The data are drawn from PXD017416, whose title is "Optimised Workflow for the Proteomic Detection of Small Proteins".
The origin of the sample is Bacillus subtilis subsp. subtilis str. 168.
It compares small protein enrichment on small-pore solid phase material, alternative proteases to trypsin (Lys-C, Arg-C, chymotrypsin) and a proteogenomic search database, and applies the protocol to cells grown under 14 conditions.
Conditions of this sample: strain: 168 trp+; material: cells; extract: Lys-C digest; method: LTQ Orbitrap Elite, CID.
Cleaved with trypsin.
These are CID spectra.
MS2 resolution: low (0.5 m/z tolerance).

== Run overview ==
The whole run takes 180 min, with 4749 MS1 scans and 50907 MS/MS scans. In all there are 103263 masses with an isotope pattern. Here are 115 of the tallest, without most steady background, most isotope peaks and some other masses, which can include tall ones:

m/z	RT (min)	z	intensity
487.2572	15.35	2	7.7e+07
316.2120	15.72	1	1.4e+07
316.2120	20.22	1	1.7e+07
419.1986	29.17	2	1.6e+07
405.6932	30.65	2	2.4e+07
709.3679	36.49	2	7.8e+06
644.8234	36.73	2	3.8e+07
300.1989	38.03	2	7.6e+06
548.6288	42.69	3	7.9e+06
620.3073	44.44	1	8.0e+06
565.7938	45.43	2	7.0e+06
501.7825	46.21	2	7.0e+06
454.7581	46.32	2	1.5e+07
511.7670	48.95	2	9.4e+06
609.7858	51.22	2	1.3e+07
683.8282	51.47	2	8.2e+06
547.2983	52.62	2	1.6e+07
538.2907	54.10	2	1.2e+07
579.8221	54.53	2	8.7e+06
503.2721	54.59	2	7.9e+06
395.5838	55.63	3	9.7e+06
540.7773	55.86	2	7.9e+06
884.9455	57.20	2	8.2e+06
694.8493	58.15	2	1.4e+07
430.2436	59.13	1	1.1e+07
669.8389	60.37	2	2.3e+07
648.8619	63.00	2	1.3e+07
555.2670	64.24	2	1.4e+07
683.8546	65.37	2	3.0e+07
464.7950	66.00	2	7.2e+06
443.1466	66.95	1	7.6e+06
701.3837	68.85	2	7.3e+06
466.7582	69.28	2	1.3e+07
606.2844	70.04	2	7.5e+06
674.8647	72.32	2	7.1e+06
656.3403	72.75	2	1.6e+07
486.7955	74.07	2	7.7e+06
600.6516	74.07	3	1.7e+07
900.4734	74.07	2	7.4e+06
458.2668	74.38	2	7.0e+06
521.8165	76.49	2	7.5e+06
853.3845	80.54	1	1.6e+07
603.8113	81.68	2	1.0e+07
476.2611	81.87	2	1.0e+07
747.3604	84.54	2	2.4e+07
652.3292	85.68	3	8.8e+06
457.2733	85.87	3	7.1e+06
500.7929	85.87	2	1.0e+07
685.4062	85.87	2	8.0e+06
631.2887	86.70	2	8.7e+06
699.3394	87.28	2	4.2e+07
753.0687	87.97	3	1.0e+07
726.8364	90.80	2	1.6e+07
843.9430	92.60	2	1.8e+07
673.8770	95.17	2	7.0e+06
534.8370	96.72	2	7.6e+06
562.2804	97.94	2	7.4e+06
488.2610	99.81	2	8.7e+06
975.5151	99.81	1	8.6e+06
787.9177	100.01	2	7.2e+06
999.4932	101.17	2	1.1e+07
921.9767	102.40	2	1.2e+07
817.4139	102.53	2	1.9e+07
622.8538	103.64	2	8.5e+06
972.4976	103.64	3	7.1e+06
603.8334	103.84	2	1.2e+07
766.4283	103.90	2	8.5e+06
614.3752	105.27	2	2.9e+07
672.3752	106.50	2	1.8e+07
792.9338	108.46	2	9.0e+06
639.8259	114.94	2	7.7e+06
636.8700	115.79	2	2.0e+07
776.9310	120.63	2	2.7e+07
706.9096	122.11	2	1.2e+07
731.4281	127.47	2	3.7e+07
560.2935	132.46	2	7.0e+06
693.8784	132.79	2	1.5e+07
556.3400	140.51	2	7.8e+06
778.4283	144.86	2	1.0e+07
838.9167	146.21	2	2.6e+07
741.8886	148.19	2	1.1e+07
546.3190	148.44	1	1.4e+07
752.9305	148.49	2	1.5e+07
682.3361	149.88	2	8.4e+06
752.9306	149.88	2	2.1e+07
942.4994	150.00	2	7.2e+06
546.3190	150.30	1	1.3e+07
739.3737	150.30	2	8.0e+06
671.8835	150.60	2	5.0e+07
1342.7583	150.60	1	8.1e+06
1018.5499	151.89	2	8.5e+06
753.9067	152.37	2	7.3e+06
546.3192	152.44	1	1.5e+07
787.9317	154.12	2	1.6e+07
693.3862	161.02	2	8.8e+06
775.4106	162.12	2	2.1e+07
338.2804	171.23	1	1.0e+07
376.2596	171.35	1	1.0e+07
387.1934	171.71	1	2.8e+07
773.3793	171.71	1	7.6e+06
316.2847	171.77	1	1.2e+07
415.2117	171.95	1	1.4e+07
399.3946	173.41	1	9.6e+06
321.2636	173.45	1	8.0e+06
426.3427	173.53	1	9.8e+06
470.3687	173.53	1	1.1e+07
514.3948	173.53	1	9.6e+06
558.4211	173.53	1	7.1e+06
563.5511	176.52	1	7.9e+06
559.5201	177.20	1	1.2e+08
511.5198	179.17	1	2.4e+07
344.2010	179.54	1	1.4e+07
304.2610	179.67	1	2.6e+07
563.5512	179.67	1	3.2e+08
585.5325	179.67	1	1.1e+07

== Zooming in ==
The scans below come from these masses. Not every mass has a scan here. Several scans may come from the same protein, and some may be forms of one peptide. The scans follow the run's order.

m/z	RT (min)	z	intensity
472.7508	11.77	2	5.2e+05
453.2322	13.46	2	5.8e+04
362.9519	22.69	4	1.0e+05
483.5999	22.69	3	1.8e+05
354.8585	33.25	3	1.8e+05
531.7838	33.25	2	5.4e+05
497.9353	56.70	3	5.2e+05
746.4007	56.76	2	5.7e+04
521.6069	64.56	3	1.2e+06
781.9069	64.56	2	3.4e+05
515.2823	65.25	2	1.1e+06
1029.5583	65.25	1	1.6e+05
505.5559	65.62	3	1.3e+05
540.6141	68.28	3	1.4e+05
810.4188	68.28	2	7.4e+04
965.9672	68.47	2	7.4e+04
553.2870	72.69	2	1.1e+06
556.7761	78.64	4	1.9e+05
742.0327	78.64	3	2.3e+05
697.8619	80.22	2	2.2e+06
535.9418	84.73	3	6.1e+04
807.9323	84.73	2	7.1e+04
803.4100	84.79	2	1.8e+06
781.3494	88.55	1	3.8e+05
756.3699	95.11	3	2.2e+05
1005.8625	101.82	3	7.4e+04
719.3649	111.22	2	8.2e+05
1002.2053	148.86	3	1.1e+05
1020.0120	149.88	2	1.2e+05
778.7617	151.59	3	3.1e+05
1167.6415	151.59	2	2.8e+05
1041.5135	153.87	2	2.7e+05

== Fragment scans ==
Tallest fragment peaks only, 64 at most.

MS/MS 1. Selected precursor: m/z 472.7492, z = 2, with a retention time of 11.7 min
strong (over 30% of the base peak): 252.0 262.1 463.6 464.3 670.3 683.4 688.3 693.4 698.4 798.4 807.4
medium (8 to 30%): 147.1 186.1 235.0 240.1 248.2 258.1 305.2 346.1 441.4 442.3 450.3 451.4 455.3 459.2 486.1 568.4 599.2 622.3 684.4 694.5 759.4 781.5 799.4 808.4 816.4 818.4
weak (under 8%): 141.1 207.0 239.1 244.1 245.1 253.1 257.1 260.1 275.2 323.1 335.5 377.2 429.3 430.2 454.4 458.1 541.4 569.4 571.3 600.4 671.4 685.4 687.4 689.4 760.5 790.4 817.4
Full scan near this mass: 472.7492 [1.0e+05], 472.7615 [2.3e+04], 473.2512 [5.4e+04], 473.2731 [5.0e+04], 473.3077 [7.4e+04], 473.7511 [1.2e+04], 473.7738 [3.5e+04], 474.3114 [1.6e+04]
Peak labels:
y(1) 147.1
b(2)-NH3 235.0
b(2) 252.0
y(2)-H2O 257.1
y(2)-NH3 258.1
y(2) 275.2
b(3)-H2O 305.2
b(3) 323.1
y(3) 346.1
y(4) 459.2
parent-H2O^2 463.6
b(4) 486.1
a(5) 571.3
b(5) 599.2
b(5) M+1 600.4
y(5) 622.3
b(6) 670.3
b(6) M+1 671.4
y(6) 693.4
y(6) M+1 694.5
y(7)-NH3 790.4
b(7) 798.4
b(7) M+1 799.4
y(7) 807.4
y(7) M+1 808.4
Sequence: HNAYLAQK
Chance of being right: 0.99
Protein: Phosphoenolpyruvate-protein phosphotransferase (ptsI, P08838)

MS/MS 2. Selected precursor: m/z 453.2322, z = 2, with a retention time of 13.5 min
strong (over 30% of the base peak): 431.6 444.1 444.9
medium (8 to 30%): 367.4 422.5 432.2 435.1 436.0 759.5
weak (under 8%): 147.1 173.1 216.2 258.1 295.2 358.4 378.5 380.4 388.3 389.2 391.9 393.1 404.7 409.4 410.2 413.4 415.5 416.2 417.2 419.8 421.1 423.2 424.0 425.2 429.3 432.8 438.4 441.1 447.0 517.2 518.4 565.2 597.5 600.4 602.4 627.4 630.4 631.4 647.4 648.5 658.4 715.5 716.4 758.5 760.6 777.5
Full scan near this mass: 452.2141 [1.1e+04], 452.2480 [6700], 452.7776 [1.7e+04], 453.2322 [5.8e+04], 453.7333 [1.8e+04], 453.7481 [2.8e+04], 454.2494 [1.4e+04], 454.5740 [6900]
Peak labels:
b(3) 388.3
parent-H2O^2 444.1
y(5) 647.4
y(5) M+1 648.5
y(6)-NH3 758.5
b(6) 759.5
b(6) M+1 760.6
Sequence: (carb)-SKEELEK
Chance of being right: 0.60
Protein: Phosphoenolpyruvate-protein phosphotransferase (ptsI, P08838) (or a close relative), if the peptide is right

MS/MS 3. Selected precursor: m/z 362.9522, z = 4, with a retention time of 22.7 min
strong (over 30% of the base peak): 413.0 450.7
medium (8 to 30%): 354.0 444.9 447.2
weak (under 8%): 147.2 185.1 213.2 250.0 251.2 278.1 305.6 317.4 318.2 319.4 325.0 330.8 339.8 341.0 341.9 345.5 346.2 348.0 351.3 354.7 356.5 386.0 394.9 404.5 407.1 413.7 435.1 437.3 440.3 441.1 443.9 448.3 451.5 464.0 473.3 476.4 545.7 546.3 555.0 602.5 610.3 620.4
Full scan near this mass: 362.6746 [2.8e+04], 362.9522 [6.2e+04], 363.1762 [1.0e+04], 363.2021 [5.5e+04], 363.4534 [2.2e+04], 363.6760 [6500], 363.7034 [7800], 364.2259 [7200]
Peak labels:
y(5)^2 330.8
b(3)-H2O 351.3
y(9)^3 413.0
y(10)-H2O^3 444.9
y(10)^3 450.7
Sequence: VIREYQIERDK
Chance of being right: 0.98
Protein: Repressor Rok (rok, O34857)

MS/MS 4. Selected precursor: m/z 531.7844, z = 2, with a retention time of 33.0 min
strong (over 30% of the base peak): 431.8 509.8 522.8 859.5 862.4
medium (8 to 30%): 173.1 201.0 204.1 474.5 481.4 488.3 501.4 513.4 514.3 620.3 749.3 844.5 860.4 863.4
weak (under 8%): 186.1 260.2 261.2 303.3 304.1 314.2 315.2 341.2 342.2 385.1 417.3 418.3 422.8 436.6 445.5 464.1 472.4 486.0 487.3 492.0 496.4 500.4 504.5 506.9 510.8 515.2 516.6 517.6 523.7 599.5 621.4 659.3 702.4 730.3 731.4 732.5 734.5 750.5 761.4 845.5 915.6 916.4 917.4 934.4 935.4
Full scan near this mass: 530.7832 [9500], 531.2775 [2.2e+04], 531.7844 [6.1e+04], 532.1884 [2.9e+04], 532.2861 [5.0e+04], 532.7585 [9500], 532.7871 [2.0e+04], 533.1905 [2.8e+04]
Peak labels:
a(2) 173.1
y(2)-H2O 186.1
b(2) 201.0
y(2) 204.1
b(3) 314.2
y(7)^2 431.8
y(8)^2 481.4
parent-H2O^2 522.8
b(5) 599.5
y(5) 620.3
y(5) M+1 621.4
y(6) 749.3
y(6) M+1 750.5
y(7)-H2O 844.5
b(7) 859.5
b(7) M+1 860.4
y(7) 862.4
y(7) M+1 863.4
b(8) 916.4
b(8) M+1 917.4
Sequence: TVLERMEGK
Chance of being right: 0.99
Protein: Phosphoenolpyruvate-protein phosphotransferase (ptsI, P08838)

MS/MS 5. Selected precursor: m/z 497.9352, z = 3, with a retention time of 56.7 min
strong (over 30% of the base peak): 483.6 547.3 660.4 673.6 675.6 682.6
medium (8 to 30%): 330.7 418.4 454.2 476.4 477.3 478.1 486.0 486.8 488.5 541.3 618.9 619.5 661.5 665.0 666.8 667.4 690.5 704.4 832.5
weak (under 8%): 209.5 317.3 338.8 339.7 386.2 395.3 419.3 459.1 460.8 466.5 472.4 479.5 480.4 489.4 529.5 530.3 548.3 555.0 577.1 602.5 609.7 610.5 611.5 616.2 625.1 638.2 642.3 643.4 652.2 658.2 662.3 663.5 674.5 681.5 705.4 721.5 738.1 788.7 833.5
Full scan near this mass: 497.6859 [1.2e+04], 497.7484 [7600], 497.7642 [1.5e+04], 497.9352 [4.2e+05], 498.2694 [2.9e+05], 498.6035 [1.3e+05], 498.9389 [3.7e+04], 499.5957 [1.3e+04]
Peak labels:
y(5)^2 330.7
y(3) 418.4
y(3) M+1 419.3
y(7)^2 476.4
y(4) 547.3
y(4) M+1 548.3
y(9)^2 618.9
y(5) 660.4
y(5) M+1 661.5
b(10)^2 673.6
y(10)^2 675.6
b(5) 704.4
b(5) M+1 705.4
b(6) 832.5
b(6) M+1 833.5
Sequence: (carb)-VIREYQIERDK
Chance of being right: 0.90
Protein: Repressor Rok (rok, O34857)

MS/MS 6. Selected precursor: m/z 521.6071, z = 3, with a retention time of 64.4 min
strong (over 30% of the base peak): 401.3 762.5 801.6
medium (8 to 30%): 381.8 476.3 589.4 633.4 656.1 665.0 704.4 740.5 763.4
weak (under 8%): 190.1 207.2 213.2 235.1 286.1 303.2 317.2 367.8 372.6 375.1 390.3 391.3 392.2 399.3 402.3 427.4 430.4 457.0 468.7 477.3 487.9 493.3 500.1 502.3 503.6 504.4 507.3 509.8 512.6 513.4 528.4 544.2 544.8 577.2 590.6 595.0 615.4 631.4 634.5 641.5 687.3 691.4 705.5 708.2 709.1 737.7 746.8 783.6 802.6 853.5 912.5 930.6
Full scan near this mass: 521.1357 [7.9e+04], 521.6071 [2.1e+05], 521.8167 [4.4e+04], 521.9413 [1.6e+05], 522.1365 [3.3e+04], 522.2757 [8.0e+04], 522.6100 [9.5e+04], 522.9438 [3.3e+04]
Peak labels:
a(2) 207.2
b(6)^2 381.8
b(3) 391.3
y(7)^2 401.3
y(4) 476.3
y(4) M+1 477.3
b(8)^2 487.9
b(4) 504.4
y(5) 589.4
y(5) M+1 590.6
b(10)^2 595.0
b(5)-H2O 615.4
b(5) 633.4
b(5) M+1 634.5
y(11)-H2O^2 656.1
y(11)^2 665.0
y(6) 704.4
y(6) M+1 705.5
b(12)^2 709.1
b(6) 762.5
b(6) M+1 763.4
y(7) 801.6
y(7) M+1 802.6
y(8) 930.6
Sequence: AYRLEEPDLTVEK
Chance of being right: 0.99
Protein: Phosphoenolpyruvate-protein phosphotransferase (ptsI, P08838)

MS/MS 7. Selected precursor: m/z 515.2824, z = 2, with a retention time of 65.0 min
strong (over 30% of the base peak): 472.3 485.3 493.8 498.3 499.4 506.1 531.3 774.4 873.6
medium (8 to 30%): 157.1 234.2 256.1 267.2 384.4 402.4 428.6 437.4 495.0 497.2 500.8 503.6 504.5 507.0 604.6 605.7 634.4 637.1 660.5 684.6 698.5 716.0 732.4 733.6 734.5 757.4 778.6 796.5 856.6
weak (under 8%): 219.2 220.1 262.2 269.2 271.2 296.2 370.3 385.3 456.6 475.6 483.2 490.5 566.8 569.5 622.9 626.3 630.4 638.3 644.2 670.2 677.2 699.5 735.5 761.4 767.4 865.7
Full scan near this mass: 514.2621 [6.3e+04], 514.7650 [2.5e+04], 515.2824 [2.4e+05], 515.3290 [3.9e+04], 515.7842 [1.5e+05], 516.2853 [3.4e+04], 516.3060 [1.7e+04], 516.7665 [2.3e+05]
Peak labels:
b(1) 157.1
y(2) 234.2
b(2) 256.1
b(3) 370.3
y(8)^2 437.4
parent-H2O^2 506.1
y(5) 531.3
y(6) 660.5
y(7)-NH3 757.4
y(7) 774.4
b(7)-H2O 778.6
b(7) 796.5
y(8)-NH3 856.6
y(8) 873.6
Sequence: (carb)-LVNEPTVSK
Chance of being right: 0.85
Protein: Phosphoenolpyruvate-protein phosphotransferase (ptsI, P08838)

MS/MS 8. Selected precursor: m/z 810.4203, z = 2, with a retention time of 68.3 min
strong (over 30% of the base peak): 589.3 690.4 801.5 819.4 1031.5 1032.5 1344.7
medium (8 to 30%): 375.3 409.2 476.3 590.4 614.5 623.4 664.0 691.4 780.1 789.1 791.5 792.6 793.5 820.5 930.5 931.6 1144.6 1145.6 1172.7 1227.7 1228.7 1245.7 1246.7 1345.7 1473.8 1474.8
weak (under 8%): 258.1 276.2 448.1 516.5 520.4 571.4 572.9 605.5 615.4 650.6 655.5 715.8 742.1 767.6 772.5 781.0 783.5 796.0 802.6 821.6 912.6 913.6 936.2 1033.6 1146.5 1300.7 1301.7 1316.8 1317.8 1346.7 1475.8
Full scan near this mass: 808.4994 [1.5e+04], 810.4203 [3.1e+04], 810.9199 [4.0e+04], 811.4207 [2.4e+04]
Compared with scan 6, this peptide measures about 57.03 Da heavier. The peaks in common include scan 6's y(4), y(5) and y(8). Moved by the same mass, divided by the ion's charge: that scan's b(3) to 448.1, b(5) to 690.4, b(6) to 819.4, b(10)^2 to 623.4.
Peak labels:
y(2)-H2O 258.1
y(2) 276.2
y(3) 375.3
b(3) 448.1
y(4) 476.3
y(5)-H2O 571.4
b(9)^2 572.9
y(5) 589.3
y(5) M+1 590.4
b(10)^2 623.4
b(5) 690.4
b(5) M+1 691.4
y(7)-H2O 783.5
b(6) 819.4
b(6) M+1 820.5
y(8)-H2O 912.6
y(8)-H2O M+1 913.6
y(8) 930.5
y(8) M+1 931.6
b(8) 1031.5
b(8) M+1 1032.5
b(9) 1144.6
b(9) M+1 1145.6
y(10) 1172.7
b(10)-H2O 1227.7
b(10)-H2O M+1 1228.7
b(10) 1245.7
b(10) M+1 1246.7
b(11) 1344.7
b(11) M+1 1345.7
b(12) 1473.8
Sequence: (cam)-AYRLEEPDLTVEK
Chance of being right: 0.60
Protein: Phosphoenolpyruvate-protein phosphotransferase (ptsI, P08838), if the peptide is right

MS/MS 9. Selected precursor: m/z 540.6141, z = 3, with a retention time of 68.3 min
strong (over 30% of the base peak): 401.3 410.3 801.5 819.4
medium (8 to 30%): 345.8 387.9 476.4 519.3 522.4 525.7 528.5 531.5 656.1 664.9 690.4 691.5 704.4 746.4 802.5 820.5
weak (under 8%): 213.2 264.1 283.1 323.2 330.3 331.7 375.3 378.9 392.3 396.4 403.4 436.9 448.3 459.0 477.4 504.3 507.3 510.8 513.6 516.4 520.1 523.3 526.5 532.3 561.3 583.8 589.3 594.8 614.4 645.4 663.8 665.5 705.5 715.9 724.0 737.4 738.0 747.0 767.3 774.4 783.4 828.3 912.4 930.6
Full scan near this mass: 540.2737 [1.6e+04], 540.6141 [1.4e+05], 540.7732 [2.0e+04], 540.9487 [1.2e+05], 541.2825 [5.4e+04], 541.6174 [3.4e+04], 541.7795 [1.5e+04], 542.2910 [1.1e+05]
Compared with scan 6, this peptide measures about 57.02 Da heavier. Recurring here: scan 6's y(4), y(5), y(6), y(7), y(7)^2, y(8) and y(11)^2. Moved by the same mass, divided by the ion's charge: scan 6's b(3) to 448.3, b(4) to 561.3, b(5) to 690.4, b(6) to 819.4, b(6)^2 to 410.3.
Peak labels:
a(2) 264.1
b(5)^2 345.8
y(3) 375.3
y(7)^2 401.3
b(6)^2 410.3
b(3) 448.3
y(4) 476.4
y(4) M+1 477.4
b(8)^2 516.4
b(4) 561.3
y(5) 589.3
y(11)-H2O^2 656.1
y(11)^2 664.9
b(5) 690.4
y(6) 704.4
y(6) M+1 705.5
y(12)^2 746.4
y(7) 801.5
y(7) M+1 802.5
b(6) 819.4
b(6) M+1 820.5
y(8) 930.6
Sequence: (cam)-AYRLEEPDLTVEK
Chance of being right: 0.85
Protein: Phosphoenolpyruvate-protein phosphotransferase (ptsI, P08838)

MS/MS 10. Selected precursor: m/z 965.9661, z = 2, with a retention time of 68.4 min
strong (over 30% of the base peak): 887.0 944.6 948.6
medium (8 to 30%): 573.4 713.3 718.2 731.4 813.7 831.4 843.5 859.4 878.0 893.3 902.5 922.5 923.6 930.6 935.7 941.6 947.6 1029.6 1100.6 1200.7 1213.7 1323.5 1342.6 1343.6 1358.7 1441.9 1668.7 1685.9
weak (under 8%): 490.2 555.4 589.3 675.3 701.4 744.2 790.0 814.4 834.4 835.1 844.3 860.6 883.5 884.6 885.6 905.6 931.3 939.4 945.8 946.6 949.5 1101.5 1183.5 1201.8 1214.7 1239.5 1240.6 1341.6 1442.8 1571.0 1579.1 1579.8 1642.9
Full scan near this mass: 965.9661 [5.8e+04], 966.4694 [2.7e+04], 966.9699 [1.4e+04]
Peak labels:
b(4) 490.2
y(5)-H2O 555.4
y(5) 573.4
b(5) 589.3
b(6)-NH3 701.4
y(7) 731.4
y(15)^2 790.0
b(7)-NH3 814.4
b(7) 831.4
b(16)^2 843.5
y(17)-H2O^2 878.0
y(17)^2 887.0
b(8) 902.5
y(9)-NH3 941.6
y(10) 1029.6
y(11) 1100.6
y(11) M+1 1101.5
b(11)-NH3 1183.5
b(11) 1200.7
b(11) M+1 1201.8
y(12) 1213.7
y(12) M+1 1214.7
b(12)-NH3 1240.6
b(13)-NH3 1341.6
b(13) 1358.7
y(14) 1441.9
y(14) M+1 1442.8
b(16) 1685.9
Sequence: (carb)-DGHHVELAANIGTPDDVK
Chance of being right: 0.80
Protein: Phosphoenolpyruvate-protein phosphotransferase (ptsI, P08838), if the peptide is right

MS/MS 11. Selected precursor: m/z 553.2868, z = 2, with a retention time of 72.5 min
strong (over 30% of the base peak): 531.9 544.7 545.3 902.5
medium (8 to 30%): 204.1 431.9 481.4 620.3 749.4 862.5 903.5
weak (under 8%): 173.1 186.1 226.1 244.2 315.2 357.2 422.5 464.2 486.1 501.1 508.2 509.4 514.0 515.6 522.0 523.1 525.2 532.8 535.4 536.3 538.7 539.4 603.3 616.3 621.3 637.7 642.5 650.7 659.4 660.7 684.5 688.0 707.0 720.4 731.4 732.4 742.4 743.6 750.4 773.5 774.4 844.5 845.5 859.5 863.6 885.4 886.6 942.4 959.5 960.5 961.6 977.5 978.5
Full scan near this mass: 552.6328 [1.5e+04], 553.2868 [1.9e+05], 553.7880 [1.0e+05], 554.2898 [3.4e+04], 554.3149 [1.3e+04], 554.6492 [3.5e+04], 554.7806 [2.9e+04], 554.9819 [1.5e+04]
Relative to scan 4, this peptide measures about 43.00 Da heavier. The peaks in common include scan 4's y(2), y(5), y(6), y(7), y(7)^2 and y(8)^2. Shifted by that mass: scan 4's b(3) to 357.2, b(5) to 642.5, b(7) to 902.5, b(8) to 959.5.
Peak labels:
y(2)-H2O 186.1
y(2) 204.1
b(2)-H2O 226.1
y(3)-H2O 315.2
b(3) 357.2
y(7)^2 431.9
y(4) 464.2
y(8)^2 481.4
parent-H2O^2 544.7
y(5) 620.3
y(5) M+1 621.3
b(5) 642.5
y(6)-H2O 731.4
y(6) 749.4
y(6) M+1 750.4
b(6) 773.5
b(6) M+1 774.4
y(7)-H2O 844.5
y(7) 862.5
y(7) M+1 863.6
b(7)-NH3 885.4
b(7)-NH3 M+1 886.6
b(7) 902.5
b(7) M+1 903.5
b(8) 959.5
Sequence: (carb)-TVLERMEGK
Chance of being right: 0.90
Protein: Phosphoenolpyruvate-protein phosphotransferase (ptsI, P08838)

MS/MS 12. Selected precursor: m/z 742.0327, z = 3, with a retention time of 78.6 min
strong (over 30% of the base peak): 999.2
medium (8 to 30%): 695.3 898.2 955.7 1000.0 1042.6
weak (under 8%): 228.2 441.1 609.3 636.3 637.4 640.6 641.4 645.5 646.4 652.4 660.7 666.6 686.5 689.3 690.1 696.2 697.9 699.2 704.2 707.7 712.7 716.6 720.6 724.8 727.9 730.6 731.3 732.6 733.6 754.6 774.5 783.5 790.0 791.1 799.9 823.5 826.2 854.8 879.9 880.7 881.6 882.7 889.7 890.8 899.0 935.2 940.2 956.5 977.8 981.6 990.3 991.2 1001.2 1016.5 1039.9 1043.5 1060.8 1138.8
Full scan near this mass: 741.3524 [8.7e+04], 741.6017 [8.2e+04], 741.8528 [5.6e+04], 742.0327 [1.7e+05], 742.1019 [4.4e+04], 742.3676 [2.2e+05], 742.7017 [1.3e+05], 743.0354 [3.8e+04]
Peak labels:
y(11)^2 640.6
y(12)^2 690.1
y(19)^3 704.2
y(14)^2 790.0
y(16)^2 898.2
y(17)^2 955.7
y(18)^2 999.2
Sequence: NISDSEAEVSRFDEAIARSK
Chance of being right: 0.99
Protein: Phosphoenolpyruvate-protein phosphotransferase (ptsI, P08838)

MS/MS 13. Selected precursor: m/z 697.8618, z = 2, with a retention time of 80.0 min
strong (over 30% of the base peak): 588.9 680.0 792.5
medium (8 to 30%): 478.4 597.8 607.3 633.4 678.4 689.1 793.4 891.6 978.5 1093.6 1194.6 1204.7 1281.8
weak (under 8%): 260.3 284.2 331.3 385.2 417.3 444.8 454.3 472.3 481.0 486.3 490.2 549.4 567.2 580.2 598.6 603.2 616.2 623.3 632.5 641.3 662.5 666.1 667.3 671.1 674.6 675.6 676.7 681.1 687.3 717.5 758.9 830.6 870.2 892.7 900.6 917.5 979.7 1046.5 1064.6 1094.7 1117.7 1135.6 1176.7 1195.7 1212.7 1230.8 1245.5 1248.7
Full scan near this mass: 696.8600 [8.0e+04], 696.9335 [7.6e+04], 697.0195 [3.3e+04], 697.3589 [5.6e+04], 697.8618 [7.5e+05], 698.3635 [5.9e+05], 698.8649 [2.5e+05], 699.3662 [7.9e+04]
Peak labels:
y(2) 260.3
b(3)-H2O 284.2
y(3) 331.3
b(4) 417.3
y(4) 478.4
b(5)-H2O 486.3
y(11)-H2O^2 588.9
y(11)^2 597.8
y(5) 607.3
y(6) 678.4
parent-H2O^2 689.1
b(7) 717.5
y(7) 792.5
y(7) M+1 793.4
y(8) 891.6
y(8) M+1 892.7
b(9) 917.5
y(9) 978.5
y(9) M+1 979.7
b(10)-H2O 1046.5
b(10) 1064.6
y(10) 1093.6
y(10) M+1 1094.7
b(11)-H2O 1117.7
b(11) 1135.6
y(11)-H2O 1176.7
y(11) 1194.6
y(11) M+1 1195.7
b(12)-H2O 1230.8
b(12) 1248.7
y(12) 1281.8
Sequence: ISTDSVNAEFALK
Chance of being right: 0.99
Protein: Phosphoenolpyruvate-protein phosphotransferase (ptsI, P08838)

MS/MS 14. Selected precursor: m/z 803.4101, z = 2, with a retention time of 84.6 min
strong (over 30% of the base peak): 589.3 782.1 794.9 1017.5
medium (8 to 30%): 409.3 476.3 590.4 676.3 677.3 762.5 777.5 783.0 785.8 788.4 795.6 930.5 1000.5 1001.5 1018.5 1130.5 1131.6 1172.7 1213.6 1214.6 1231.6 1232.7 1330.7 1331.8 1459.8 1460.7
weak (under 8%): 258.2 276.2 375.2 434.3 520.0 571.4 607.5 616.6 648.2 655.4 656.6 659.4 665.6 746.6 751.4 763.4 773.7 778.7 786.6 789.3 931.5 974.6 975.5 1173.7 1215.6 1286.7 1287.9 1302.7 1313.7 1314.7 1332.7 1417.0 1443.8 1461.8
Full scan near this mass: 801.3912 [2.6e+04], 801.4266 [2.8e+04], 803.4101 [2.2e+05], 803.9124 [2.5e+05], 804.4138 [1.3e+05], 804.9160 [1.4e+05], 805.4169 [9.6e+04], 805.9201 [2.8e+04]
Relative to scan 9, the neutral mass is about 14.01 Da lighter. The peaks in common include scan 9's y(3), y(4), y(5), y(8) and y(12)^2. Shifted by that mass: scan 9's b(3) to 434.3, b(5) to 676.3.
Peak labels:
y(2)-H2O 258.2
y(2) 276.2
y(3) 375.2
b(3) 434.3
y(4) 476.3
y(5)-H2O 571.4
y(5) 589.3
y(5) M+1 590.4
b(5)-NH3 659.4
b(5) 676.3
b(5) M+1 677.3
y(12)^2 746.6
b(6)-NH3 788.4
parent-H2O^2 794.9
y(8) 930.5
y(8) M+1 931.5
b(8)-NH3 1000.5
b(8)-NH3 M+1 1001.5
b(8) 1017.5
b(8) M+1 1018.5
b(9) 1130.5
b(9) M+1 1131.6
y(10) 1172.7
y(10) M+1 1173.7
b(10)-H2O 1213.6
b(10) 1231.6
b(10) M+1 1232.7
a(11) 1302.7
b(11)-NH3 1313.7
b(11)-NH3 M+1 1314.7
b(11) 1330.7
b(11) M+1 1331.8
b(12) 1459.8
b(12) M+1 1460.7
Sequence: (carb)-AYRLEEPDLTVEK
Chance of being right: 0.85
Protein: Phosphoenolpyruvate-protein phosphotransferase (ptsI, P08838)

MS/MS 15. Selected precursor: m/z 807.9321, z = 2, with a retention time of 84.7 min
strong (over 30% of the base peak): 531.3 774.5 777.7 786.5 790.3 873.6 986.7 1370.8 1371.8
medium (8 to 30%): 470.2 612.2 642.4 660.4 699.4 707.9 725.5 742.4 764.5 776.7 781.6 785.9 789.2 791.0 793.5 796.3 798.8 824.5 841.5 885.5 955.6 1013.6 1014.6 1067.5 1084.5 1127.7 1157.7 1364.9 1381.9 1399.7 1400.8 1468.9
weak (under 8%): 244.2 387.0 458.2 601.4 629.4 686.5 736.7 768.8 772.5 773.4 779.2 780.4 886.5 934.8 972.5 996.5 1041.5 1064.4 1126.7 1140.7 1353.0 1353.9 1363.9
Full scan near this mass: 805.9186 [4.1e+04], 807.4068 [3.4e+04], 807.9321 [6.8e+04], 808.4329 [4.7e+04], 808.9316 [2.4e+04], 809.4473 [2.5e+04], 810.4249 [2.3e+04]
Relative to scan 7, this peptide measures about 585.30 Da heavier. Shared peaks include that scan's y(5), y(6), y(7) and y(8). Moved by the same mass: scan 7's b(1) to 742.4 (b(6) here), b(2) to 841.5 (b(7) here), b(3) to 955.6 (b(8) here), b(7) to 1381.9 (b(12) here).
Peak labels:
b(3) 387.0
b(4) 458.2
y(5) 531.3
a(5) 601.4
b(5)-NH3 612.2
b(5) 629.4
y(6)-H2O 642.4
y(6) 660.4
y(12)^2 707.9
b(6)-NH3 725.5
b(6) 742.4
y(13)^2 772.5
y(7) 774.5
parent-H2O^2 798.8
b(7)-NH3 824.5
b(7) 841.5
y(8) 873.6
b(8) 955.6
y(9) 986.7
b(9)-NH3 1067.5
b(9) 1084.5
y(10)-NH3 1140.7
y(10) 1157.7
b(12)-H2O 1363.9
b(12)-NH3 1364.9
b(12) 1381.9
b(13) 1468.9
Sequence: AEWAK(carb)LVNEPTVSK
Chance of being right: 0.90
Protein: Phosphoenolpyruvate-protein phosphotransferase (ptsI, P08838)

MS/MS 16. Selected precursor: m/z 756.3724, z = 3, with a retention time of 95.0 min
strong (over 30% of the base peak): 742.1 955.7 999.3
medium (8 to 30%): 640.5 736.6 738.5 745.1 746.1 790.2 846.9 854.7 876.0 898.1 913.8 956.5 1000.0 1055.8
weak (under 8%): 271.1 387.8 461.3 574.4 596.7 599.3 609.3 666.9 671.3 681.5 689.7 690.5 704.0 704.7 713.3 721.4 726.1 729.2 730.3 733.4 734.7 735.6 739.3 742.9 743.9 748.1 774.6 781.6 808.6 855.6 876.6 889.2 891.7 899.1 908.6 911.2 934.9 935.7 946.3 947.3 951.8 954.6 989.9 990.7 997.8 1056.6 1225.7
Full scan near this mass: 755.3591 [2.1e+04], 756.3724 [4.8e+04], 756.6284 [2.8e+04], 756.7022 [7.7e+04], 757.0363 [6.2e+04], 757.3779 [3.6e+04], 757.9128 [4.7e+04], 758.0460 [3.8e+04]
Against scan 12, this peptide measures about 43.02 Da heavier. Shared peaks include that scan's y(11)^2, y(14)^2, y(16)^2, y(17)^2 and y(18)^2.
Peak labels:
b(2) 271.1
y(4) 461.3
y(5) 574.4
y(11)^2 640.5
b(6)-H2O 671.3
b(13)-H2O^2 738.5
b(7)-H2O 742.1
y(7) 774.6
y(14)^2 790.2
y(15)^2 854.7
y(16)^2 898.1
y(17)^2 955.7
y(18)^2 999.3
y(19)^2 1055.8
Sequence: (carb)-NISDSEAEVSRFDEAIARSK
Chance of being right: 0.85
Protein: Phosphoenolpyruvate-protein phosphotransferase (ptsI, P08838)

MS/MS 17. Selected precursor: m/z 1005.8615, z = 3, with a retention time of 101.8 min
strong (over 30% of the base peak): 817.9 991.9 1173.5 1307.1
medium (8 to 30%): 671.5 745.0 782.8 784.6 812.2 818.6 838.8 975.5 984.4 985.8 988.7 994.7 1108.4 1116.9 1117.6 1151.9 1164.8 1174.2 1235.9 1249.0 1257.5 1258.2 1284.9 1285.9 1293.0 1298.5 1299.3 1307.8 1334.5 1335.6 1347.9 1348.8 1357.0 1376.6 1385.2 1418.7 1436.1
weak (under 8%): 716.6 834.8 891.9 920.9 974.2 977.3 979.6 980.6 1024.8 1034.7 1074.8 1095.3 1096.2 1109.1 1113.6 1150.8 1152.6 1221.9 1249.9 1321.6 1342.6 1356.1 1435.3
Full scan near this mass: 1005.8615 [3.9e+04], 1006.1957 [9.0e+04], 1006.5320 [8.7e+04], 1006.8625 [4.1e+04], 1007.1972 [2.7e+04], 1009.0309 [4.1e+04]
Peak labels:
y(7) 671.5
b(14)^2 716.6
b(21)^3 745.0
y(8) 784.6
y(24)^3 817.9
b(16)^2 or b(24)^3 838.8
y(19)^2 984.4
y(20)^2 1034.7
y(11) 1113.6
b(21)^2 1116.9
b(22)^2 1173.5
b(23)^2 1221.9
b(24)^2 1257.5
b(25)^2 1307.1
y(26)^2 1334.5
b(13)-H2O 1342.6
b(27)^2 or y(27)^2 1385.2
b(28)^2 1435.3
Sequence: (carb)-GFTTDIGGRTSHSAIMARSLEIPAVVGTK
Chance of being right: 0.70
Protein: Phosphoenolpyruvate-protein phosphotransferase (ptsI, P08838), if the peptide is right

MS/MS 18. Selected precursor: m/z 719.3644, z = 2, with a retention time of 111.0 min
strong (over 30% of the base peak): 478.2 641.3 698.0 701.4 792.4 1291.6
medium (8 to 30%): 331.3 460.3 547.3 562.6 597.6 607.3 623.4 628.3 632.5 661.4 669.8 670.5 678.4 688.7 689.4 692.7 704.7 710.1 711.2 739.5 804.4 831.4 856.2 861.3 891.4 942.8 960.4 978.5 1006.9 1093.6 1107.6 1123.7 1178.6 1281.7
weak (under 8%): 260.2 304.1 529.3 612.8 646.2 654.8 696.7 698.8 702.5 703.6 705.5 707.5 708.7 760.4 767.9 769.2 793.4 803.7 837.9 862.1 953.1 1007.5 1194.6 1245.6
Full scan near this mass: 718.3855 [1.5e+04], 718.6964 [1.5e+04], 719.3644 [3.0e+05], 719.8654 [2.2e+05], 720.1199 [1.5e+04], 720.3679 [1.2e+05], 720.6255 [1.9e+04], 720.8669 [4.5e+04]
Against scan 13, this peptide measures about 43.01 Da heavier. Recurring here: scan 13's y(5), y(6), y(7), y(8), y(9), y(10), y(11) and y(12). Shifted by that mass: that scan's b(4) to 460.3, b(7) to 760.4, b(9) to 960.4, b(10) to 1107.6, b(11) to 1178.6.
Peak labels:
y(2) 260.2
y(3) 331.3
b(4) 460.3
y(4) 478.2
b(5)-H2O 529.3
b(5) 547.3
y(5) 607.3
b(6)-H2O 628.3
y(12)-H2O^2 632.5
y(12)^2 641.3
b(6) 646.2
y(6)-NH3 661.4
y(6) 678.4
parent-NH3^2 711.2
b(7) 760.4
y(7) 792.4
y(7) M+1 793.4
b(8) 831.4
y(8) 891.4
b(9) 960.4
y(9) 978.5
y(10) 1093.6
b(10) 1107.6
b(11) 1178.6
y(11) 1194.6
y(12) 1281.7
b(12) 1291.6
Sequence: (carb)-ISTDSVNAEFALK
Chance of being right: 0.90
Protein: Phosphoenolpyruvate-protein phosphotransferase (ptsI, P08838)

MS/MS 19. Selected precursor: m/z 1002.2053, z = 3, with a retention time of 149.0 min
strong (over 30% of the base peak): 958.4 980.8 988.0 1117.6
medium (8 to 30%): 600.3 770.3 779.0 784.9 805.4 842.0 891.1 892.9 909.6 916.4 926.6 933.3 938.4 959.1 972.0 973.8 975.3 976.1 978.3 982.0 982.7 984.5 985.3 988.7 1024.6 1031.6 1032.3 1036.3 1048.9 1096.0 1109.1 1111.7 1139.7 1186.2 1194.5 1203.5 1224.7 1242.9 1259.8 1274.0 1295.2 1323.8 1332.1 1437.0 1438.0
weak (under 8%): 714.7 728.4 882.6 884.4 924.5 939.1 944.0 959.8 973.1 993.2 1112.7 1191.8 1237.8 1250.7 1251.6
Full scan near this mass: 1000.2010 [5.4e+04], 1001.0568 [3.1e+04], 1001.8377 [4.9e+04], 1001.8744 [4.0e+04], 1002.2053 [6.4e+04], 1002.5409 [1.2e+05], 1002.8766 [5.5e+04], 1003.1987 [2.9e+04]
Peak labels: nothing assigned
Sequence: unidentified

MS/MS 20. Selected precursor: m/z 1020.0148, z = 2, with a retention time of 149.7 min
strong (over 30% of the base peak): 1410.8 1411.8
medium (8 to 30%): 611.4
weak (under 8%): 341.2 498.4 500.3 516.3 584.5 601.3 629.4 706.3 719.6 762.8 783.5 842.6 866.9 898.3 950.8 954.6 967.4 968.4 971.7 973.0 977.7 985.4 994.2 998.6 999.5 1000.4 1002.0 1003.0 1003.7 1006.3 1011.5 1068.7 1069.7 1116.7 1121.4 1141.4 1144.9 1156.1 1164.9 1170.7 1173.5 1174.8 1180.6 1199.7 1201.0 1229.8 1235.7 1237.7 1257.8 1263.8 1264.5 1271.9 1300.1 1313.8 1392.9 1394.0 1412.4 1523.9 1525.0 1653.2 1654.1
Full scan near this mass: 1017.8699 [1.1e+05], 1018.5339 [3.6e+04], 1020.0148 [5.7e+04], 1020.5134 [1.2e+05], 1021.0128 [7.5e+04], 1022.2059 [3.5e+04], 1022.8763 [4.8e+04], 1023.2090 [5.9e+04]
Peak labels:
b(5)-H2O 498.4
b(5) 516.3
b(6)-H2O 611.4
b(6) 629.4
y(6) 719.6
b(9)-NH3 954.6
b(9) 971.7
y(9) 1068.7
y(9) M+1 1069.7
y(10) 1199.7
y(11) 1313.8
y(12) 1410.8
y(12) M+1 1411.8
y(13) 1523.9
y(13) M+1 1525.0
Sequence: ESGLEIPNMTTFMQSLIK
Chance of being right: 0.99
Protein: Repressor Rok (rok, O34857)

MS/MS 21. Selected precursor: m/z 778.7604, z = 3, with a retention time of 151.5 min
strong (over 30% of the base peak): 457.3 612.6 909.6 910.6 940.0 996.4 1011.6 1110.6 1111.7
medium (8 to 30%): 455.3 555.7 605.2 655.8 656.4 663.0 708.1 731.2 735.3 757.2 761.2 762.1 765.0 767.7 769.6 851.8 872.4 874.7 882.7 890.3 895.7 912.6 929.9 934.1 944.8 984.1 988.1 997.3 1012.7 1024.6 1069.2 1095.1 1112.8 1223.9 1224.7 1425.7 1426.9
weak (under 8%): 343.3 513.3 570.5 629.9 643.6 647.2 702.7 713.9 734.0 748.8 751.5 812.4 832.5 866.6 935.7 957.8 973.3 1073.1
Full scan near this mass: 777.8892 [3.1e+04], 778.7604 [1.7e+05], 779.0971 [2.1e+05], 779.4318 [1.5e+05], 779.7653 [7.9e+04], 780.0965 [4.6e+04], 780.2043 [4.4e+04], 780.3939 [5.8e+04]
Peak labels: nothing assigned
Sequence: no confident match

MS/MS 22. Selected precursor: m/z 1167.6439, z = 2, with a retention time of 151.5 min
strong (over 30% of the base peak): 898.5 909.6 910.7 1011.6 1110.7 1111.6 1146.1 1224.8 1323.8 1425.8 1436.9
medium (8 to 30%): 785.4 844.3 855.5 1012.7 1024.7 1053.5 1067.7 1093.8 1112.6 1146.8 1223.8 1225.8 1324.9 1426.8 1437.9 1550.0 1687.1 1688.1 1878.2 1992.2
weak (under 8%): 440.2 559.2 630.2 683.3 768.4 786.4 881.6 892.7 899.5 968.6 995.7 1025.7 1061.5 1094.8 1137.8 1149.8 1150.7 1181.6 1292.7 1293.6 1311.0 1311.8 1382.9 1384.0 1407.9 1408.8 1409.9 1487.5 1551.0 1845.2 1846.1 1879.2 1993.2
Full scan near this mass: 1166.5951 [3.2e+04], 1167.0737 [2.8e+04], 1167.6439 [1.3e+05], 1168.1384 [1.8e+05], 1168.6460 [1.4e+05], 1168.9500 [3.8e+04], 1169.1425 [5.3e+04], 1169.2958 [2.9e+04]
Peak labels:
b(5)-H2O 559.2
b(7)-NH3 768.4
b(7) 785.4
b(7) M+1 786.4
y(15)^2 844.3
y(8)-NH3 892.7
b(8) 898.5
b(8) M+1 899.5
y(8) 909.6
y(8) M+1 910.7
b(9) 1011.6
b(9) M+1 1012.7
y(9) 1024.7
y(9) M+1 1025.7
y(19)^2 1053.5
b(10) 1110.7
y(10) 1111.6
y(10) M+1 1112.6
b(11) 1223.8
y(11) 1224.8
y(11) M+1 1225.8
b(12)-H2O 1292.7
b(12)-H2O M+1 1293.6
y(12) 1323.8
y(12) M+1 1324.9
b(13)-H2O 1407.9
b(13) 1425.8
b(13) M+1 1426.8
y(13) 1436.9
y(13) M+1 1437.9
y(14) 1550.0
y(14) M+1 1551.0
y(15) 1687.1
y(15) M+1 1688.1
y(17) 1845.2
y(17) M+1 1846.1
b(17) 1878.2
b(17) M+1 1879.2
y(18) 1992.2
y(18) M+1 1993.2
Sequence: (carb)-ADIFSAHLLVLSDPELLNPVK
Chance of being right: 0.65
Protein: Phosphoenolpyruvate-protein phosphotransferase (ptsI, P08838), if the peptide is right

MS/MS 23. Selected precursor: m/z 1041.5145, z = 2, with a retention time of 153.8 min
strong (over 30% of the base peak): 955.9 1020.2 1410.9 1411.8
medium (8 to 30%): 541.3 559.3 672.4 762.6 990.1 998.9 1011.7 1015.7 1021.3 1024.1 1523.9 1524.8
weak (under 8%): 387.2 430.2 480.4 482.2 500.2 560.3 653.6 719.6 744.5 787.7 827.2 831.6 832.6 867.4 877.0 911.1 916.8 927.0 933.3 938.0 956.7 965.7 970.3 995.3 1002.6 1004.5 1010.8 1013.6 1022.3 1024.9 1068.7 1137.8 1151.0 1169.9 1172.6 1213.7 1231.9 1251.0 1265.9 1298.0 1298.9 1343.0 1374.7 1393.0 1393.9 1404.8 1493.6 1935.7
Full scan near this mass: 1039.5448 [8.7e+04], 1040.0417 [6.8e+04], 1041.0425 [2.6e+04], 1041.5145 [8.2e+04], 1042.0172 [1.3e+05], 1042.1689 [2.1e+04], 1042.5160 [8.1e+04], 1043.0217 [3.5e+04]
Peak labels:
b(4) 430.2
b(5)-H2O 541.3
b(5) 559.3
b(5) M+1 560.3
b(6) 672.4
y(6) 719.6
y(13)^2 762.6
y(14)^2 827.2
y(17)^2 955.9
y(9) 1068.7
y(12) 1410.9
y(13) 1523.9
Sequence: (carb)-ESGLEIPNMTTFMQSLIK
Chance of being right: 0.40
Protein: Repressor Rok (rok, O34857), if the peptide is right

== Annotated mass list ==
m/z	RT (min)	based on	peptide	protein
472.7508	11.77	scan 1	HNAYLAQK	ptsI
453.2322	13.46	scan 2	(carb)-SKEELEK (uncertain)	ptsI (or a close relative), if the peptide is right
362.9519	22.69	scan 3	VIREYQIERDK	rok
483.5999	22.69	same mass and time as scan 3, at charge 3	VIREYQIERDK	rok
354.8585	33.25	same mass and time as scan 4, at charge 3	TVLERMEGK	ptsI
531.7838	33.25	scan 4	TVLERMEGK	ptsI
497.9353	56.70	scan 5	(carb)-VIREYQIERDK	rok
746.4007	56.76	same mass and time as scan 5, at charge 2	(carb)-VIREYQIERDK	rok
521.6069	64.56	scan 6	AYRLEEPDLTVEK	ptsI
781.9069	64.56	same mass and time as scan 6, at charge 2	AYRLEEPDLTVEK	ptsI
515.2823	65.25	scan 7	(carb)-LVNEPTVSK	ptsI
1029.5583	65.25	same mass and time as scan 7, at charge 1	(carb)-LVNEPTVSK	ptsI
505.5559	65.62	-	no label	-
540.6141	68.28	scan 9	(cam)-AYRLEEPDLTVEK	ptsI
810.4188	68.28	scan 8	(cam)-AYRLEEPDLTVEK (uncertain)	ptsI, if the peptide is right
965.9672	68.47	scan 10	(carb)-DGHHVELAANIGTPDDVK (uncertain)	ptsI, if the peptide is right
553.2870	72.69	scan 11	(carb)-TVLERMEGK	ptsI
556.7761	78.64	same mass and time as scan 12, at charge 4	NISDSEAEVSRFDEAIARSK	ptsI
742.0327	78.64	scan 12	NISDSEAEVSRFDEAIARSK	ptsI
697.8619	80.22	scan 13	ISTDSVNAEFALK	ptsI
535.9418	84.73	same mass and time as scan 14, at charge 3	(carb)-AYRLEEPDLTVEK	ptsI
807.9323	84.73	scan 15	AEWAK(carb)LVNEPTVSK	ptsI
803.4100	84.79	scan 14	(carb)-AYRLEEPDLTVEK	ptsI
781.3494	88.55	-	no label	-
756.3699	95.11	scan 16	(carb)-NISDSEAEVSRFDEAIARSK	ptsI
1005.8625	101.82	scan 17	(carb)-GFTTDIGGRTSHSAIMARSLEIPAVVGTK (uncertain)	ptsI, if the peptide is right
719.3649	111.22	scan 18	(carb)-ISTDSVNAEFALK	ptsI
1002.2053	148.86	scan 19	no label	-
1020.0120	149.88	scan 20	ESGLEIPNMTTFMQSLIK	rok
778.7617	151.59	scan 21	no label	-
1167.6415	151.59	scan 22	(carb)-ADIFSAHLLVLSDPELLNPVK (uncertain)	ptsI, if the peptide is right
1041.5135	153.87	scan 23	(carb)-ESGLEIPNMTTFMQSLIK (only a guess)	rok, if the peptide is right

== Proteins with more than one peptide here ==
- Scans 1, 4, 6, 7, 9, 11, 12, 13, 14, 15, 16 and 18: 7 peptides of Phosphoenolpyruvate-protein phosphotransferase (ptsI, P08838). These scans cover residues 18-30, 32-51, 93-105, 243-264 and 319-327 of its 570 residues. Scans 2, 8, 10, 17 and 22 may belong here too.
- Scans 3, 5 and 20: 2 peptides of Repressor Rok (rok, O34857). These scans cover residues 22-32 and 147-164 of its 191 residues. Scan 23 may belong here too.